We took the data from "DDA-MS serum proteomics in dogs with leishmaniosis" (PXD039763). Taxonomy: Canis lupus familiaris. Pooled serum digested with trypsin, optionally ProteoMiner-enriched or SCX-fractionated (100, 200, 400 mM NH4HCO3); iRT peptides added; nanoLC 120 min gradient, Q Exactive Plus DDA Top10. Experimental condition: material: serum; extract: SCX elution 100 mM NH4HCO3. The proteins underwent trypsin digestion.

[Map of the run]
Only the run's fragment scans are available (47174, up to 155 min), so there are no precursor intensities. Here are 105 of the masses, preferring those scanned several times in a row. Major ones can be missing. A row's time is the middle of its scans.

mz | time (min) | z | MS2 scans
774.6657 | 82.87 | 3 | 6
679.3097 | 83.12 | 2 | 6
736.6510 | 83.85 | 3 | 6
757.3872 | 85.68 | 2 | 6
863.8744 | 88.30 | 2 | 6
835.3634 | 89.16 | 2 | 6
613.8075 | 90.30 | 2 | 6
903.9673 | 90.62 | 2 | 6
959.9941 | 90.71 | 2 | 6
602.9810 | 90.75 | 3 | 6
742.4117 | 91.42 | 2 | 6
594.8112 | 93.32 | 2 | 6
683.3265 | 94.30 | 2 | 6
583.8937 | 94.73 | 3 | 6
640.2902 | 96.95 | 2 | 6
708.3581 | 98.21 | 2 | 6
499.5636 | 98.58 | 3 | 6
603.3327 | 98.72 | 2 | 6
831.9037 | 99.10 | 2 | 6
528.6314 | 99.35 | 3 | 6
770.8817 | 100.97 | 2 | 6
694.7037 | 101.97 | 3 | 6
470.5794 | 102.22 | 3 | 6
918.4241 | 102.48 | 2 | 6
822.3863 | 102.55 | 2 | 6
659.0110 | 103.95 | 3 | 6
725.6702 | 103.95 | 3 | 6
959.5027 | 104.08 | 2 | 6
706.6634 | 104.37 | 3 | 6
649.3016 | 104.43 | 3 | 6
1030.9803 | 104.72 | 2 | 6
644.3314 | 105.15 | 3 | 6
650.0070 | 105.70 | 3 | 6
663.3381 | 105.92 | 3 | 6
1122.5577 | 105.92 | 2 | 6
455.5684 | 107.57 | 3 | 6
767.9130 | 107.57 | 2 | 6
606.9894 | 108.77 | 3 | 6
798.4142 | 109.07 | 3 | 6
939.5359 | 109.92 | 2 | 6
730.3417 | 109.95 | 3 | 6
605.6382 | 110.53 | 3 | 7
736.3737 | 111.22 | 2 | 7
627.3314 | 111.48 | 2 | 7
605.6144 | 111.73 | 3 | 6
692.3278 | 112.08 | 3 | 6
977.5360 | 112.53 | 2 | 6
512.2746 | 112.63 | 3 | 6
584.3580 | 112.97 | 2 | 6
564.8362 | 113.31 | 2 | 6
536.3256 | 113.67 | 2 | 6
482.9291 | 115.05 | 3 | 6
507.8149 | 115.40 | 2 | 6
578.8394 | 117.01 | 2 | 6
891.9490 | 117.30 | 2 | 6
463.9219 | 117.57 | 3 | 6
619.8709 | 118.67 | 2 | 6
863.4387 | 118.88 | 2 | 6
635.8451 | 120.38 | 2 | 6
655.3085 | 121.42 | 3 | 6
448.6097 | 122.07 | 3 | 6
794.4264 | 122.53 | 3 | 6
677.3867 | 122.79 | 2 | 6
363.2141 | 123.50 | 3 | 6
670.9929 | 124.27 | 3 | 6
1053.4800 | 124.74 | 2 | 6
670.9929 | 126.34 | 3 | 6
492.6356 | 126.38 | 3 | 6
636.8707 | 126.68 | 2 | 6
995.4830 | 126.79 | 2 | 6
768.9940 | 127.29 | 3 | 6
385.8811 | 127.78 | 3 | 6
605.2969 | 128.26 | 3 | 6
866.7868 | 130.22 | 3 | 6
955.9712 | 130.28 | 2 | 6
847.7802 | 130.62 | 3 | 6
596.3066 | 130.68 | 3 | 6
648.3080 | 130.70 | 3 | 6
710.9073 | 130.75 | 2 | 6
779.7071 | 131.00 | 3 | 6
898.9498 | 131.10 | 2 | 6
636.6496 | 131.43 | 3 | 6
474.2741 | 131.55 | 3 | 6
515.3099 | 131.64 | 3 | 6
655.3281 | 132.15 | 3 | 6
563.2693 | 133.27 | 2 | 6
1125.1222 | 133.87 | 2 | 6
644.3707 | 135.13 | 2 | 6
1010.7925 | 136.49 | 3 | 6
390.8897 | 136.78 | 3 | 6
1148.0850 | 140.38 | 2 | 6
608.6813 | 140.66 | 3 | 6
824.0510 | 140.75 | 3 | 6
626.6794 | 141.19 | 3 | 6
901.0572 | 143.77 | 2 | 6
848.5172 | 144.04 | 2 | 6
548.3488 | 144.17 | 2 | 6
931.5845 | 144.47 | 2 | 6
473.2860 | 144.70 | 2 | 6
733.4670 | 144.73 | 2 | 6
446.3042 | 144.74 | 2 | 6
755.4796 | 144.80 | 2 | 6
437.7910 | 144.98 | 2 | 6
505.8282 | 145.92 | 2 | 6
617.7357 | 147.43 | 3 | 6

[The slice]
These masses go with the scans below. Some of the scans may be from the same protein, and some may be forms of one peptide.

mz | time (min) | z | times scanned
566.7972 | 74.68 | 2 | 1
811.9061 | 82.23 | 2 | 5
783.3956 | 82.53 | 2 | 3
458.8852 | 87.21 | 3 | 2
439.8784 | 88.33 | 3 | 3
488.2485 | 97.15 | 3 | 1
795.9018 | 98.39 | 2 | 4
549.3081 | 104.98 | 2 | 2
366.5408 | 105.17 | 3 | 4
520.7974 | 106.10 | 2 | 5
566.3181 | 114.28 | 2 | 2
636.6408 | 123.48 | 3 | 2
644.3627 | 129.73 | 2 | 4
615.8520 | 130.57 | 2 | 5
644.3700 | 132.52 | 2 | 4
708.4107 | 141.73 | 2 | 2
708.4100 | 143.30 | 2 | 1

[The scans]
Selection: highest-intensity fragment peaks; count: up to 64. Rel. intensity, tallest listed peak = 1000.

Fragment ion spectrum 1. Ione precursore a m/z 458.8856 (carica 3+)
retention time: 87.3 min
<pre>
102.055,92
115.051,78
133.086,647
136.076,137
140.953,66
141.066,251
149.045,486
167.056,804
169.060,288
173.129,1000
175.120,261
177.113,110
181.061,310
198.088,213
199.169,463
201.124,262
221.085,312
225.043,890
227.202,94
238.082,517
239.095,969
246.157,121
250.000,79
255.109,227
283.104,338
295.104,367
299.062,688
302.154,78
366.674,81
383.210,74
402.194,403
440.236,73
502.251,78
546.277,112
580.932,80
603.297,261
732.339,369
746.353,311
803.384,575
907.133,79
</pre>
Possible identities: {"EGGGASLAEYH[Carbamidomethyl]AR": "leaning, 75%", "none of these": "doubtful, 25%"}
From: Apolipoprotein A-I (APOA1, P02648), if the peptide is right
Peak assignments: a1 (102.055), imm Y (136.076), b2-H2O (169.060), y1 (175.120), y2 (246.157), b4-H2O (283.104), y4²⁺ (302.154), y5²⁺ (366.674), y6²⁺ (402.194), y3 (440.236), y8²⁺ (502.251), y4 (603.297), y5 (732.339), y6 (803.384)

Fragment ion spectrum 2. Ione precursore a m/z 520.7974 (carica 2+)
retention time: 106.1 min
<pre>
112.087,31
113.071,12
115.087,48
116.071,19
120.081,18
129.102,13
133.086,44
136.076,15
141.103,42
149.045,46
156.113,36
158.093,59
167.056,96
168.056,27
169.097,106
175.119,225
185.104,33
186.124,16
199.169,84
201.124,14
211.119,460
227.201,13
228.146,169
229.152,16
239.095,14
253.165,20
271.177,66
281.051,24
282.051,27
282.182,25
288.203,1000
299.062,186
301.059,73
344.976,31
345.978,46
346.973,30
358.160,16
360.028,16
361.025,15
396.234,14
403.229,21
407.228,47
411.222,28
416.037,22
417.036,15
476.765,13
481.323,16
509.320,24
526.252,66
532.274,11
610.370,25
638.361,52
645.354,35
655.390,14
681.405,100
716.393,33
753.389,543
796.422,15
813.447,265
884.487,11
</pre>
Possible identities: {"ARPALEDLR": "confident, 99%"}
From: Apolipoprotein A-I (APOA1, P02648)
Peak assignments: imm R-NH3 (112.087), int PA-CO (141.103), y1-NH3 (158.093), int PA (169.097), y1 (175.119), b2-NH3 (211.119), b2 (228.146), b2+i (229.152), y2-NH3 (271.177), int PAL (282.182), y2 (288.203), int LED (358.160), b4 (396.234), y3 (403.229), y7²⁺ (407.228), int PALE (411.222), y8-NH3²⁺ (476.765), a5 (481.323), b5 (509.320), int PALED (526.252), y4 (532.274), a6 (610.370), b6 (638.361), y5 (645.354), y6 (716.393), b7 (753.389), y7-NH3 (796.422), y7 (813.447)

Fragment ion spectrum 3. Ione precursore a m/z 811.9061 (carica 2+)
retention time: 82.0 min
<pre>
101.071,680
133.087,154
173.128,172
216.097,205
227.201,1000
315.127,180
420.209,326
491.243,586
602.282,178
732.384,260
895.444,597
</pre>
Possible identities: {"LSQGENVYLQATD[Carbamidomethyl]K": "tentative, 40%", "none of these": "tentative, 60%"}
From: Adiponectin A (C1QB, J9P1G2), if the peptide is right
Peak assignments: imm Q (101.071), a2 (173.128), int SQ (216.097), int QGE (315.127), y3 (420.209), y4 (491.243), y5-NH3 (602.282), y6 (732.384), y7 (895.444)

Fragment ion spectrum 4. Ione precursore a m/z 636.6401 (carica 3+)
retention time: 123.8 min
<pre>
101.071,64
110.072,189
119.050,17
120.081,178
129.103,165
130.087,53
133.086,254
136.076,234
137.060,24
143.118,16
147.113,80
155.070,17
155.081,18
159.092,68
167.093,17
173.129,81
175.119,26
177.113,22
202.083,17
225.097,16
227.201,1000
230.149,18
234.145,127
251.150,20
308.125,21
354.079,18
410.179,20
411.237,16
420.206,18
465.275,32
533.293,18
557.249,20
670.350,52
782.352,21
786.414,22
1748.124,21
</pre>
Possible identities: {"ANSHFATAFYQHLADSK": "fairly confident, 90%"}
From: Antithrombin-III (SERPINC1, P41361, Bos taurus), a common contaminant
Peak assignments: imm Q (101.071), imm H (110.072), imm F (120.081), y1-H2O (129.103), y1-NH3 (130.087), imm Y (136.076), y1 (147.113), y2 (234.145), b4 (410.179), y4 (420.206), y5 (533.293), b5 (557.249), y6 (670.350), b8-H2O (782.352)

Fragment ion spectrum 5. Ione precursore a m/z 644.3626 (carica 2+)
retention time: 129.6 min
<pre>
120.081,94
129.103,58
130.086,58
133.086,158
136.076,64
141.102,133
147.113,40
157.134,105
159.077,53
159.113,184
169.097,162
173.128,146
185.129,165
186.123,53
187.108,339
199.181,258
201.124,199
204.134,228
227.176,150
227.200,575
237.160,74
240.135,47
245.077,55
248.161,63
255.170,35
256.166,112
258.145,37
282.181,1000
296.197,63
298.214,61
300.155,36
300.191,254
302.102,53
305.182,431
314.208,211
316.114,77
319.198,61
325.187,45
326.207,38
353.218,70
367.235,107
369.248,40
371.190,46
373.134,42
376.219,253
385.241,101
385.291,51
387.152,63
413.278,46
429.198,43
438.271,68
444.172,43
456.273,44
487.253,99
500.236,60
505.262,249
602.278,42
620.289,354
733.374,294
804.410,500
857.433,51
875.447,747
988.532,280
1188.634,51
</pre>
Possible identities: {"VSLLAAIDE[Carbamidomethyl]ATK": "leaning, 70%", "none of these": "doubtful, 30%"}
From: Apolipoprotein A-I (APOA1, P02648), if the peptide is right
Peak assignments: y1-H2O (129.103), y1-NH3 (130.086), y1 (147.113), int LA-CO (157.134), a2 (159.113), b2-H2O (169.097), int SL-CO (173.128), int LA (185.129), b2 (187.108), int LL-CO (199.181), int SL (201.124), int LL (227.176), y2 (248.161), int LAA (256.166), b3-H2O (282.181), int SLL-H2O (296.197), int LLA (298.214), int AID (300.155), b3 (300.191), int SLL (314.208), y3 (319.198), int LLAA (369.248), int AAID (371.190), int DE[Carbamidomethyl]A (373.134), b4 (413.278), y4-H2O (487.253), y4 (505.262), y5-H2O (602.278), y5 (620.289), y6 (733.374), y7 (804.410), y8-H2O (857.433), y8 (875.447), y9 (988.532)

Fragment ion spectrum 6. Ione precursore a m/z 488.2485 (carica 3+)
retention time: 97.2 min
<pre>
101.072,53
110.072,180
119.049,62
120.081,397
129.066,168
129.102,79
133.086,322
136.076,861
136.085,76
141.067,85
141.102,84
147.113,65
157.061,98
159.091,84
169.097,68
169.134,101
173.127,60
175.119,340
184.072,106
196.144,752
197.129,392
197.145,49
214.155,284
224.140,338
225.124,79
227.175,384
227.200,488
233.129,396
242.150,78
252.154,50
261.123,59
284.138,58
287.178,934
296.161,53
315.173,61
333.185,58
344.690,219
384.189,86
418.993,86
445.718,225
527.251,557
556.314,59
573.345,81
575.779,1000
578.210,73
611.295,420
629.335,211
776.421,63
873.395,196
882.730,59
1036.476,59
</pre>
Possible identities: {"QLAPYSDDLRER": "confident, 99%"}
From: Apolipoprotein A-I (APOA1, P02648)
Peak assignments: a1 (101.072), imm Y (136.076), int AP-CO (141.102), int AP (169.097), y1 (175.119), a2 (214.155), b2-H2O (224.140), b2-NH3 (225.124), int PY-CO (233.129), b2 (242.150), int PY (261.123), y4²⁺ (287.178), b3-NH3 (296.161), y5²⁺ (344.690), y9³⁺ (384.189), y7²⁺ (445.718), y8²⁺ (527.251), y4-NH3 (556.314), y4 (573.345), y9²⁺ (575.779), int PYSDD (578.210), y10²⁺ (611.295), y7-NH3 (873.395), y8-NH3 (1036.476)

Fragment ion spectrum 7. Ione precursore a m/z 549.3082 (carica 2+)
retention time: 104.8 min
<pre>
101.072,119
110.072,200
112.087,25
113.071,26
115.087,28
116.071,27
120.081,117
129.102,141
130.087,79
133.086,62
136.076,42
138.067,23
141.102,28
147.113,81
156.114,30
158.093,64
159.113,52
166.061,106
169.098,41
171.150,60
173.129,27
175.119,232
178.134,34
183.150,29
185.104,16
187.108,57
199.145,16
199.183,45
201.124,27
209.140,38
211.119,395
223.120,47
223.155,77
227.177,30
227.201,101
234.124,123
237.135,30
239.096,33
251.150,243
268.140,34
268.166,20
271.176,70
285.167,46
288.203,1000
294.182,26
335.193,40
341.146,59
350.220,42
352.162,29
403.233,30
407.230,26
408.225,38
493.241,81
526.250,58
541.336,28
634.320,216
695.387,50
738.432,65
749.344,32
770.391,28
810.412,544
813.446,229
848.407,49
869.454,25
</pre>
Possible identities: {"[Carbamidomethyl]-ARPALEDLR": "tentative, 40%", "none of these": "tentative, 60%"}
From: Apolipoprotein A-I (APOA1, P02648), if the peptide is right
Peak assignments: a1 (101.072), imm R-NH3 (112.087), int PA-CO (141.102), y1-NH3 (158.093), int PA (169.098), y1 (175.119), b2-NH3 (268.140), y2-NH3 (271.176), b2 (285.167), y2 (288.203), y3 (403.233), y7²⁺ (407.230), int PALED (526.250), b6 (695.387), b7 (810.412), y7 (813.446)

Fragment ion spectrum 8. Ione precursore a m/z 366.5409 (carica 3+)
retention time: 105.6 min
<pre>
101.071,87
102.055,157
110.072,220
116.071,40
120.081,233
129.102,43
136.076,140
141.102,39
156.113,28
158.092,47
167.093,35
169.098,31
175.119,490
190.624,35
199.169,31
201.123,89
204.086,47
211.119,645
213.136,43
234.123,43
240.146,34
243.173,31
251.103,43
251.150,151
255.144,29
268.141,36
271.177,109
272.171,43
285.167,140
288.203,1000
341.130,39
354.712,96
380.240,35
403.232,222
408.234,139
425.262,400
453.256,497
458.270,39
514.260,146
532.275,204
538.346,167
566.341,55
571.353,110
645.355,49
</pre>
Relative to scan 2, this peptide measures about 57.02 Da heavier. Shared peaks include scan 2's y1, y2, y3, y4 and y5. Shifted by that mass: that scan's b2 to 285.167, b4 to 453.256, b5 to 566.341.
Possible identities: {"[Carbamidomethyl]-ARPALEDLR": "leaning, 65%", "none of these": "doubtful, 35%"}
From: Apolipoprotein A-I (APOA1, P02648), if the peptide is right
Peak assignments: a1 (101.071), imm E (102.055), int PA-CO (141.102), y1-NH3 (158.092), int PA (169.098), y1 (175.119), b2-NH3 (268.141), y2-NH3 (271.177), b2 (285.167), y2 (288.203), y3 (403.232), a4 (425.262), b4 (453.256), y4-H2O (514.260), y4 (532.275), a5 (538.346), b5 (566.341), y5 (645.355)

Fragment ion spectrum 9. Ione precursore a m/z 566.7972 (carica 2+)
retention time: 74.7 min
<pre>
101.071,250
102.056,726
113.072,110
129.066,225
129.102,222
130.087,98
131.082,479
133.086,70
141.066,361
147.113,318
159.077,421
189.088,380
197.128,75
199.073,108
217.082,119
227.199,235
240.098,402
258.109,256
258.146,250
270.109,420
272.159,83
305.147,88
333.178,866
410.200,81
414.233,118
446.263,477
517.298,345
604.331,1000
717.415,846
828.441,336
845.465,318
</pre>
Possible identities: {"ASEQLSALGEK": "confident, 99%"}
From: Apolipoprotein A-I (APOA1, P02648)
Peak assignments: imm Q (101.071), imm E (102.056), y1-H2O (129.102), y1-NH3 (130.087), a2 (131.082), b2-H2O (141.066), y1 (147.113), b2 (159.077), int SE-CO (189.088), int SE-H2O (199.073), int SE (217.082), int EQ-H2O (240.098), int EQ (258.109), y2-H2O (258.146), b3-H2O (270.109), int LSA (272.159), y3 (333.178), y8-H2O²⁺ (414.233), y4 (446.263), y5 (517.298), y6 (604.331), y7 (717.415), y8-NH3 (828.441)

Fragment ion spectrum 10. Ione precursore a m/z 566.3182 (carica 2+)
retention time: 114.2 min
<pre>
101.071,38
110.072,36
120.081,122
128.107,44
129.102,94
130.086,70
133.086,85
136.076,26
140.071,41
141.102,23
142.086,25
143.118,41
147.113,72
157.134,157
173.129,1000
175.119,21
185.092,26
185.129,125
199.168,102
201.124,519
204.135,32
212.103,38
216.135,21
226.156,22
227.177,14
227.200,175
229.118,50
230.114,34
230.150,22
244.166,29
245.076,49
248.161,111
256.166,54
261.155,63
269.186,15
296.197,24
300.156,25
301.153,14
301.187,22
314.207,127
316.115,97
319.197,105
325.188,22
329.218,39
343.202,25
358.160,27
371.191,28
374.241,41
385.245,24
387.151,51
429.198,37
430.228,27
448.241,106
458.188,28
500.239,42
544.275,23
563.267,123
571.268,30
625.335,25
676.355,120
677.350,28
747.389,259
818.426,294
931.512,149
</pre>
Possible identities: {"SLLAAIDEATK": "confident, 99%"}
From: Apolipoprotein A-I (APOA1, P02648)
Peak assignments: y1-H2O (129.102), y1-NH3 (130.086), y1 (147.113), int LA-CO (157.134), a2 (173.129), int LA (185.129), b2 (201.124), int LL (227.177), int ID (229.118), y2-H2O (230.150), int DE (245.076), y2 (248.161), int LAA (256.166), b3-H2O (296.197), int AID (300.156), y3-H2O (301.187), b3 (314.207), int DEA (316.115), y3 (319.197), int IDE (358.160), int AAID (371.191), b4 (385.245), int AIDE (429.198), y4-H2O (430.228), y4 (448.241), y5 (563.267), y6 (676.355), y7 (747.389), y8 (818.426), y9 (931.512)

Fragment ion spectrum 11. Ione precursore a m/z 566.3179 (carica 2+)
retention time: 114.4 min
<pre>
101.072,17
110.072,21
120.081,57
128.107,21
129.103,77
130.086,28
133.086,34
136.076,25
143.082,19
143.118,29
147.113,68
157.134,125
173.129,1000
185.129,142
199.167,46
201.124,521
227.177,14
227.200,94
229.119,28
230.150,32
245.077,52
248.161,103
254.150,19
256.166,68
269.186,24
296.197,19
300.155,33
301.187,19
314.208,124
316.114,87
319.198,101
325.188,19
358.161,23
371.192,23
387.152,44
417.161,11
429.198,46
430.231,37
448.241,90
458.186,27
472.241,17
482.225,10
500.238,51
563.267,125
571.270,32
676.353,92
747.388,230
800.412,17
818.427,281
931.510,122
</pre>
The same precursor as scan 10 and at about the same time. Recurring here: scan 10's y2, y3, y4, y5, y6, y7, y8 and y9.
Possible identities: {"SLLAAIDEATK": "confident, 99%"}
From: Apolipoprotein A-I (APOA1, P02648)
Peak assignments: y1-H2O (129.103), y1-NH3 (130.086), int AA (143.082), y1 (147.113), int LA-CO (157.134), a2 (173.129), int LA (185.129), b2 (201.124), int LL (227.177), int ID (229.119), y2-H2O (230.150), int DE (245.077), y2 (248.161), int LAA (256.166), b3-H2O (296.197), int AID (300.155), y3-H2O (301.187), b3 (314.208), int DEA (316.114), y3 (319.198), int IDE (358.161), int AAID (371.192), int DEAT (417.161), int AIDE (429.198), y4-H2O (430.231), y4 (448.241), y5 (563.267), y6 (676.353), y7 (747.388), y8-H2O (800.412), y8 (818.427), y9 (931.510)

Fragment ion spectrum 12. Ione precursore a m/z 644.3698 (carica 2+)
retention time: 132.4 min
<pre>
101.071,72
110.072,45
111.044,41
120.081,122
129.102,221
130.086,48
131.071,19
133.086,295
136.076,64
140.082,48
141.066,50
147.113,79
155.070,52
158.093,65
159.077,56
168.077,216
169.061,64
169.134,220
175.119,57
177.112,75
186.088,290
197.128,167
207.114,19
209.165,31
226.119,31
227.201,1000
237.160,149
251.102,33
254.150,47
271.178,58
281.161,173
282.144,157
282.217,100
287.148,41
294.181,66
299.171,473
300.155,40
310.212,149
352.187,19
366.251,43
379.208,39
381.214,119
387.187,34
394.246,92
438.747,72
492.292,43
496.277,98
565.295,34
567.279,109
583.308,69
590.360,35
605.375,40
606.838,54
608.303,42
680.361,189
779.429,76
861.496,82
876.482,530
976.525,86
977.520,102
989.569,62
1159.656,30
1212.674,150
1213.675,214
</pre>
Possible identities: {"QGLLPVLE[Carbamidomethyl]SFK": "leaning, 75%", "none of these": "doubtful, 25%"}
From: Apolipoprotein A-I (APOA1, P02648), if the peptide is right
Peak assignments: a1 (101.071), imm F (120.081), y1-H2O (129.102), y1-NH3 (130.086), y1 (147.113), a2 (158.093), b2-H2O (168.077), b2-NH3 (169.061), int PV-CO (169.134), b2 (186.088), int PV (197.128), a3 (271.178), b3-H2O (281.161), b3-NH3 (282.144), y2 (294.181), b3 (299.171), int LE[Carbamidomethyl] (300.155), int LPV (310.212), y3 (381.214), int LE[Carbamidomethyl]S (387.187), b4-H2O (394.246), y7²⁺ (438.747), int PVLE[Carbamidomethyl] (496.277), y4 (567.279), int PVLE[Carbamidomethyl]S (583.308), b6-H2O (590.360), y5 (680.361), y6 (779.429), y7 (876.482), y8 (989.569)

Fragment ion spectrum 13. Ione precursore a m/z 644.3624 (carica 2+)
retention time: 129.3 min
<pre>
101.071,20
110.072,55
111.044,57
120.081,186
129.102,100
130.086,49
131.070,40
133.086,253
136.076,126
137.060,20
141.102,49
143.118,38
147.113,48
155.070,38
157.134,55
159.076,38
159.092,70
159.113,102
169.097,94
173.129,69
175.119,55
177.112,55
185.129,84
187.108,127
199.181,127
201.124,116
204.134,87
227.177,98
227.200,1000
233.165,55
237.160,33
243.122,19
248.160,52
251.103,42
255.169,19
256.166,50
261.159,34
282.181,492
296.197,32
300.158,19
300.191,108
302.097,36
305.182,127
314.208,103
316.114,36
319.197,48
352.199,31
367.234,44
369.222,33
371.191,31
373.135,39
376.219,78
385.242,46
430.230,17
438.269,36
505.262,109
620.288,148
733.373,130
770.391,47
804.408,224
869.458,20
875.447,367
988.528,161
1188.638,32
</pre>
Relative to scan 10, the neutral mass is about 156.09 Da heavier. Shared peaks include that scan's y1, y2 and y3.
Possible identities: {"VSLLAAIDE[Carbamidomethyl]ATK": "tentative, 60%", "VSLLAAID[Carbamidomethyl]EATK": "doubtful, 10%", "none of these": "doubtful, 30%"}
From: Apolipoprotein A-I (APOA1, P02648), if the peptide is right
Peak assignments for the first candidate: y1-H2O (129.102), y1-NH3 (130.086), y1 (147.113), a2 (159.113), b2-H2O (169.097), b2 (187.108), y2 (248.160), int LAA (256.166), b3-H2O (282.181), int SLL-H2O (296.197), b3 (300.191), int SLL (314.208), y3 (319.197), int AAID (371.191), int DE[Carbamidomethyl]A (373.135), int SLLA (385.242), y4 (505.262), y5 (620.288), y6 (733.373), y7 (804.408), y8 (875.447), y9 (988.528), y11 (1188.638)

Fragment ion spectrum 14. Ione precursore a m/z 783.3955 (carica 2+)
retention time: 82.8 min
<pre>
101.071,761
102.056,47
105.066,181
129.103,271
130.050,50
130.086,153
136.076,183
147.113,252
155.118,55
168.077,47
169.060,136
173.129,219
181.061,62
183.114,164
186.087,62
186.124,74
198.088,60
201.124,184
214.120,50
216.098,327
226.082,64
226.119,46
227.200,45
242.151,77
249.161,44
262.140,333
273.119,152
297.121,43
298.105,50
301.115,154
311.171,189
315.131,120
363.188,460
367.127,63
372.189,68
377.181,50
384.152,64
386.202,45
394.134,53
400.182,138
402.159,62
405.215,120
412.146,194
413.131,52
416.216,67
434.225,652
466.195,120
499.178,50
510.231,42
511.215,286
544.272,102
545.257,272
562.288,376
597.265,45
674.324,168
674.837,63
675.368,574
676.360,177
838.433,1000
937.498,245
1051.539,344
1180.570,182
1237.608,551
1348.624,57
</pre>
Possible identities: {"LSQGENVYLQATDK": "confident, 99%"}
From: Adiponectin A (C1QB, J9P1G2)
Peak assignments: imm Q (101.071), imm E (102.056), y1-H2O (129.103), y1-NH3 (130.086), imm Y (136.076), y1 (147.113), a2 (173.129), b2-H2O (183.114), int QG (186.087), int NV-CO (186.124), int SQ-H2O (198.088), b2 (201.124), int NV (214.120), int SQ (216.098), int LQ (242.151), y2 (262.140), int SQG (273.119), int QGE-H2O (297.121), int GEN (301.115), b3-H2O (311.171), int QGE (315.131), y3 (363.188), int NVY (377.181), b4 (386.202), int GENV (400.182), int SQGE (402.159), int YLQ (405.215), y4-H2O (416.216), y4 (434.225), y5-H2O (544.272), y5-NH3 (545.257), y5 (562.288), y12-H2O²⁺ (674.324), y6 (675.368), y7 (838.433), y8 (937.498), y9 (1051.539), y11 (1237.608)

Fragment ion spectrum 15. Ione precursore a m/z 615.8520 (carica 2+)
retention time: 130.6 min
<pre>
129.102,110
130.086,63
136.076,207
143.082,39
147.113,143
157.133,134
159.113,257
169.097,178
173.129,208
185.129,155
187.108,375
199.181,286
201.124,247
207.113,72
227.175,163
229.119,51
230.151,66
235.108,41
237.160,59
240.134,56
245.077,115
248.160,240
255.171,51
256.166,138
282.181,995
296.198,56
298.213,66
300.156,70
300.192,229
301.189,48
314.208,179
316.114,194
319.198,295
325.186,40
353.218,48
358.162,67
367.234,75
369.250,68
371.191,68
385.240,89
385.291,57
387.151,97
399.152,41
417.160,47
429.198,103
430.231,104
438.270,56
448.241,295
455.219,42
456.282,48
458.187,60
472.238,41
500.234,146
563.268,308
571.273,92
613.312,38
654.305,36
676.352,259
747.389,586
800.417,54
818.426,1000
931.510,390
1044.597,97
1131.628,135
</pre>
Relative to scan 10, this peptide measures about 99.07 Da heavier. Shared peaks include scan 10's y2, y3, y4, y5, y6, y7, y8 and y9. Moved by the same mass: scan 10's b2 to 300.192 (b3 here).
Possible identities: {"VSLLAAIDEATK": "confident, 99%"}
From: Apolipoprotein A-I (APOA1, P02648)
Peak assignments: y1-H2O (129.102), y1-NH3 (130.086), int AA (143.082), y1 (147.113), int LA-CO (157.133), a2 (159.113), b2-H2O (169.097), int SL-CO (173.129), int LA (185.129), b2 (187.108), int LL-CO (199.181), int SL (201.124), int LL (227.175), int ID (229.119), y2-H2O (230.151), int DE (245.077), y2 (248.160), int LAA (256.166), b3-H2O (282.181), int SLL-H2O (296.198), int LLA (298.213), int AID (300.156), b3 (300.192), y3-H2O (301.189), int SLL (314.208), int DEA (316.114), y3 (319.198), int IDE (358.162), int LLAA (369.250), int AAID (371.191), int DEAT (417.160), int AIDE (429.198), y4-H2O (430.231), y4 (448.241), y5 (563.268), y6 (676.352), y7 (747.389), y8-H2O (800.417), y8 (818.426), y9 (931.510), y10 (1044.597), y11 (1131.628)

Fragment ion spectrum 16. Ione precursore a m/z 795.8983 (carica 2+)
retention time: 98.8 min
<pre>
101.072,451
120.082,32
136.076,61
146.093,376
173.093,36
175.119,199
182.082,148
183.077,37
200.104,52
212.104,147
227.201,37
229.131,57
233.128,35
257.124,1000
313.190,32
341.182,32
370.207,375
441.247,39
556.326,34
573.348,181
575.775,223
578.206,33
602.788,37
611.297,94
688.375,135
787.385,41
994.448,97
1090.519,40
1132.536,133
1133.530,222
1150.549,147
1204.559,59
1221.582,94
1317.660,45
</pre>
Against scan 6, this peptide measures about 128.06 Da heavier. The peaks in common include that scan's y1, y4, y9²⁺ and y10²⁺. Shifted by that mass: that scan's b2 to 370.207 (b3 here).
Possible identities: {"[Carbamidomethyl]-AQLAPYSDDLRER": "leaning, 70%", "none of these": "doubtful, 30%"}
From: Apolipoprotein A-I (APOA1, P02648), if the peptide is right
Peak assignments: a1 (101.072), imm Y (136.076), y1 (175.119), a2 (229.131), b2 (257.124), int QLA (313.190), b3 (370.207), b4 (441.247), y4-NH3 (556.326), y4 (573.348), y9²⁺ (575.775), int PYSDD (578.206), y10-NH3²⁺ (602.788), y10²⁺ (611.297), y5 (688.375), prec-NH3²⁺ (787.385), y9-H2O (1132.536), y9-NH3 (1133.530), y9 (1150.549), y10-NH3 (1204.559), y10 (1221.582), y11-NH3 (1317.660)

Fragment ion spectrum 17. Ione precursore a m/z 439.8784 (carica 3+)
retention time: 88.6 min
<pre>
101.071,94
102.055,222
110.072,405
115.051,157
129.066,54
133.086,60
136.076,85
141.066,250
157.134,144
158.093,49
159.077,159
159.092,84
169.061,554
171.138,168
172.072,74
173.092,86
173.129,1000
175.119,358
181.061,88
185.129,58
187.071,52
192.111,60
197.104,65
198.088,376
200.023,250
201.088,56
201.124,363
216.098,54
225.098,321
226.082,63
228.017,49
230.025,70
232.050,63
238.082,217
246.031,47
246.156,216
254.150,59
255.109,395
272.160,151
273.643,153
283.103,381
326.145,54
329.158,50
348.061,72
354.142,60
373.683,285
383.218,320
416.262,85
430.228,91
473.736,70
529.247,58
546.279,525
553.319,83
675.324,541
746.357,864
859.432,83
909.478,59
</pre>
Possible identities: {"EGGGASLAEYHAR": "confident, 99%"}
From: Apolipoprotein A-I (APOA1, P02648)
Peak assignments: int GA-CO (101.071), a1 (102.055), imm H (110.072), int GG (115.051), int GA (129.066), imm Y (136.076), int LA-CO (157.134), y1-NH3 (158.093), a2 (159.077), b2-H2O (169.061), int GGG (172.072), int AE-CO (173.092), int SL-CO (173.129), y1 (175.119), int LA (185.129), b2 (187.071), y3²⁺ (192.111), int AE (201.088), int SL (201.124), a3 (216.098), b3-H2O (226.082), y2 (246.156), int ASL-H2O (254.150), int ASL (272.160), y4²⁺ (273.643), b4-H2O (283.103), y5-H2O²⁺ (329.158), b5-H2O (354.142), y6²⁺ (373.683), y3 (383.218), y7²⁺ (430.228), y8²⁺ (473.736), y4-NH3 (529.247), y4 (546.279), y5 (675.324), y6 (746.357)

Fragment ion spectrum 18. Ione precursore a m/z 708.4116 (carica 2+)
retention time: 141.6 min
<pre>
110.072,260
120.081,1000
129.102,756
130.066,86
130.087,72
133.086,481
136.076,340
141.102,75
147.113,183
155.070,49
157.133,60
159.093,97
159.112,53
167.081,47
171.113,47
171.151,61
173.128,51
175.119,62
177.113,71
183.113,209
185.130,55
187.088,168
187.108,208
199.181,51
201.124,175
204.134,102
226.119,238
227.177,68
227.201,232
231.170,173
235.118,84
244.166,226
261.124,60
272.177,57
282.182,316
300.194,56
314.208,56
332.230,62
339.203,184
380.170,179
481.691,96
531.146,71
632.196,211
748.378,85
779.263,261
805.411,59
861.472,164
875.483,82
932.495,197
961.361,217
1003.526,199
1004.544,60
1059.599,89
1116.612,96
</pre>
Relative to scan 15, this peptide measures about 185.12 Da heavier. Recurring here: scan 15's b2, b3 and y1. Moved by the same mass: that scan's y5 to 748.378 (y6 here), y6 to 861.472 (y7 here), y7 to 932.495 (y8 here), y8 to 1003.526 (y9 here), y9 to 1116.612 (y10 here).
Possible identities: {"VSLLAAIDEATK[Carbamidomethyl]K": "tentative, 60%", "VSLLAAIDE[Carbamidomethyl]ATKK": "doubtful, 5%", "VSLLAAID[Carbamidomethyl]EATKK": "doubtful, 5%", "none of these": "doubtful, 30%"}
From: Apolipoprotein A-I (APOA1, P02648), if the peptide is right
Peak assignments for the first candidate: y1-H2O (129.102), y1-NH3 (130.087), y1 (147.113), a2 (159.112), b2 (187.108), b3-H2O (282.182), b3 (300.194), y2 (332.230), y6 (748.378), y7 (861.472), y8 (932.495), y9 (1003.526), y10 (1116.612)

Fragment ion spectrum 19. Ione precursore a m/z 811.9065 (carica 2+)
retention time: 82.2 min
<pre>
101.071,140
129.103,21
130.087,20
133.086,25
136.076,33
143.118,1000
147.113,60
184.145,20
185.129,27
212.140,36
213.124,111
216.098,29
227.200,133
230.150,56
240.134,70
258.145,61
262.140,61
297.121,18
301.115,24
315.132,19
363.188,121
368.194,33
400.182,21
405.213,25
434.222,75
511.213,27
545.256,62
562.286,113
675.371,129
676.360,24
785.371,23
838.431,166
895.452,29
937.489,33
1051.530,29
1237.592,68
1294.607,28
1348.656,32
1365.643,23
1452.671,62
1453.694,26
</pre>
Possible identities: unknown

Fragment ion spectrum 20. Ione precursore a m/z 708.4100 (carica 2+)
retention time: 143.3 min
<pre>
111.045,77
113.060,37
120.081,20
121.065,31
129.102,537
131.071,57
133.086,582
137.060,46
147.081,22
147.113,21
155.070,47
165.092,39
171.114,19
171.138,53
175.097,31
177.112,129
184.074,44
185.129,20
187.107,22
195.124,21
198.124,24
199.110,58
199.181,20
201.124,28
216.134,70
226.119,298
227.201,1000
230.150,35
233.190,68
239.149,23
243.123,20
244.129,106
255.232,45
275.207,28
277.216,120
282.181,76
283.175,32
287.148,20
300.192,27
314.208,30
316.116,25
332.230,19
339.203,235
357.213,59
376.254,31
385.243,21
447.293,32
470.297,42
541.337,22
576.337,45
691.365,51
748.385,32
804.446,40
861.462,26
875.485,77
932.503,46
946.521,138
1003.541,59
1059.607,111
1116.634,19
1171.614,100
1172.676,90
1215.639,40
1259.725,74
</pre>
Possible identities: {"[Carbamidomethyl]-VSLLAAIDEATKK": "fairly confident, 85%", "none of these": "doubtful, 15%"}
From: Apolipoprotein A-I (APOA1, P02648)
Peak assignments: a1 (129.102), y1 (147.113), a2 (216.134), b2-H2O (226.119), b2 (244.129), y2 (275.207), int SLL (314.208), int DEA (316.116), b3-H2O (339.203), b3 (357.213), y3 (376.254), int SLLA (385.243), y4 (447.293), b4 (470.297), b5 (541.337), y5 (576.337), y6 (691.365), y7 (804.446), y8 (875.485), y9 (946.521), y10 (1059.607), y12 (1259.725)

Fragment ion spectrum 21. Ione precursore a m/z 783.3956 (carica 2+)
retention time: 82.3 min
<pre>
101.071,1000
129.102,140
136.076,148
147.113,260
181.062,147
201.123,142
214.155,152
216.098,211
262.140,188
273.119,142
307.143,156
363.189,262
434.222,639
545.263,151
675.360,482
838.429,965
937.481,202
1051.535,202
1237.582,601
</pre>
The same precursor as scan 14. Recurring here: that scan's y2, y3, y4, y6, y7, y8, y9 and y11.
Possible identities: {"LSQGENVYLQATDK": "confident, 99%"}
From: Adiponectin A (C1QB, J9P1G2)
Peak assignments: imm Q (101.071), y1-H2O (129.102), imm Y (136.076), y1 (147.113), b2 (201.123), int SQ (216.098), y2 (262.140), int SQG (273.119), y3 (363.189), y4 (434.222), y5-NH3 (545.263), y6 (675.360), y7 (838.429), y8 (937.481), y9 (1051.535), y11 (1237.582)

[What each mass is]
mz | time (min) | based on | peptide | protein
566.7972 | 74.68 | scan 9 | ASEQLSALGEK | APOA1
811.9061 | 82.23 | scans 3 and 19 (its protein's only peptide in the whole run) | LSQGENVYLQATD[Carbamidomethyl]K (only a guess) | C1QB, if the peptide is right (rests on one peptide)
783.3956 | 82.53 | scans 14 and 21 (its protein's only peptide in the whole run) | LSQGENVYLQATDK | C1QB (rests on one peptide)
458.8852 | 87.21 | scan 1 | EGGGASLAEYH[Carbamidomethyl]AR (uncertain) | APOA1, if the peptide is right
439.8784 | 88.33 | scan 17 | EGGGASLAEYHAR | APOA1
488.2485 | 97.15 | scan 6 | QLAPYSDDLRER | APOA1
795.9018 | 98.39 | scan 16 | [Carbamidomethyl]-AQLAPYSDDLRER (uncertain) | APOA1, if the peptide is right
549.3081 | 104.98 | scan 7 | [Carbamidomethyl]-ARPALEDLR (only a guess) | APOA1, if the peptide is right
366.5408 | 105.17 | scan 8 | [Carbamidomethyl]-ARPALEDLR (uncertain) | APOA1, if the peptide is right
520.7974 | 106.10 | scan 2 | ARPALEDLR | APOA1
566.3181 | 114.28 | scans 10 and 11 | SLLAAIDEATK | APOA1
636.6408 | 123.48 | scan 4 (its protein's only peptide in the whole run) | ANSHFATAFYQHLADSK | SERPINC1 of Bos taurus, a contaminant (rests on one peptide)
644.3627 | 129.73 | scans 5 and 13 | VSLLAAIDE[Carbamidomethyl]ATK (uncertain) | APOA1, if the peptide is right
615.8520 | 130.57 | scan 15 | VSLLAAIDEATK | APOA1
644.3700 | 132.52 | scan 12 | QGLLPVLE[Carbamidomethyl]SFK (uncertain) | APOA1, if the peptide is right
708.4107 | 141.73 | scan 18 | VSLLAAIDEATK[Carbamidomethyl]K (uncertain) | APOA1, if the peptide is right
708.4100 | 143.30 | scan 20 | [Carbamidomethyl]-VSLLAAIDEATKK | APOA1

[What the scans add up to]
- Scans 2, 6, 9, 10, 11, 15, 17 and 20: 7 peptides of Apolipoprotein A-I (APOA1, P02648). These scans cover residues 185-196, 206-238 and 250-262 of its 266 residues. Scans 1, 5, 7, 8, 12, 13, 16 and 18 may belong here too.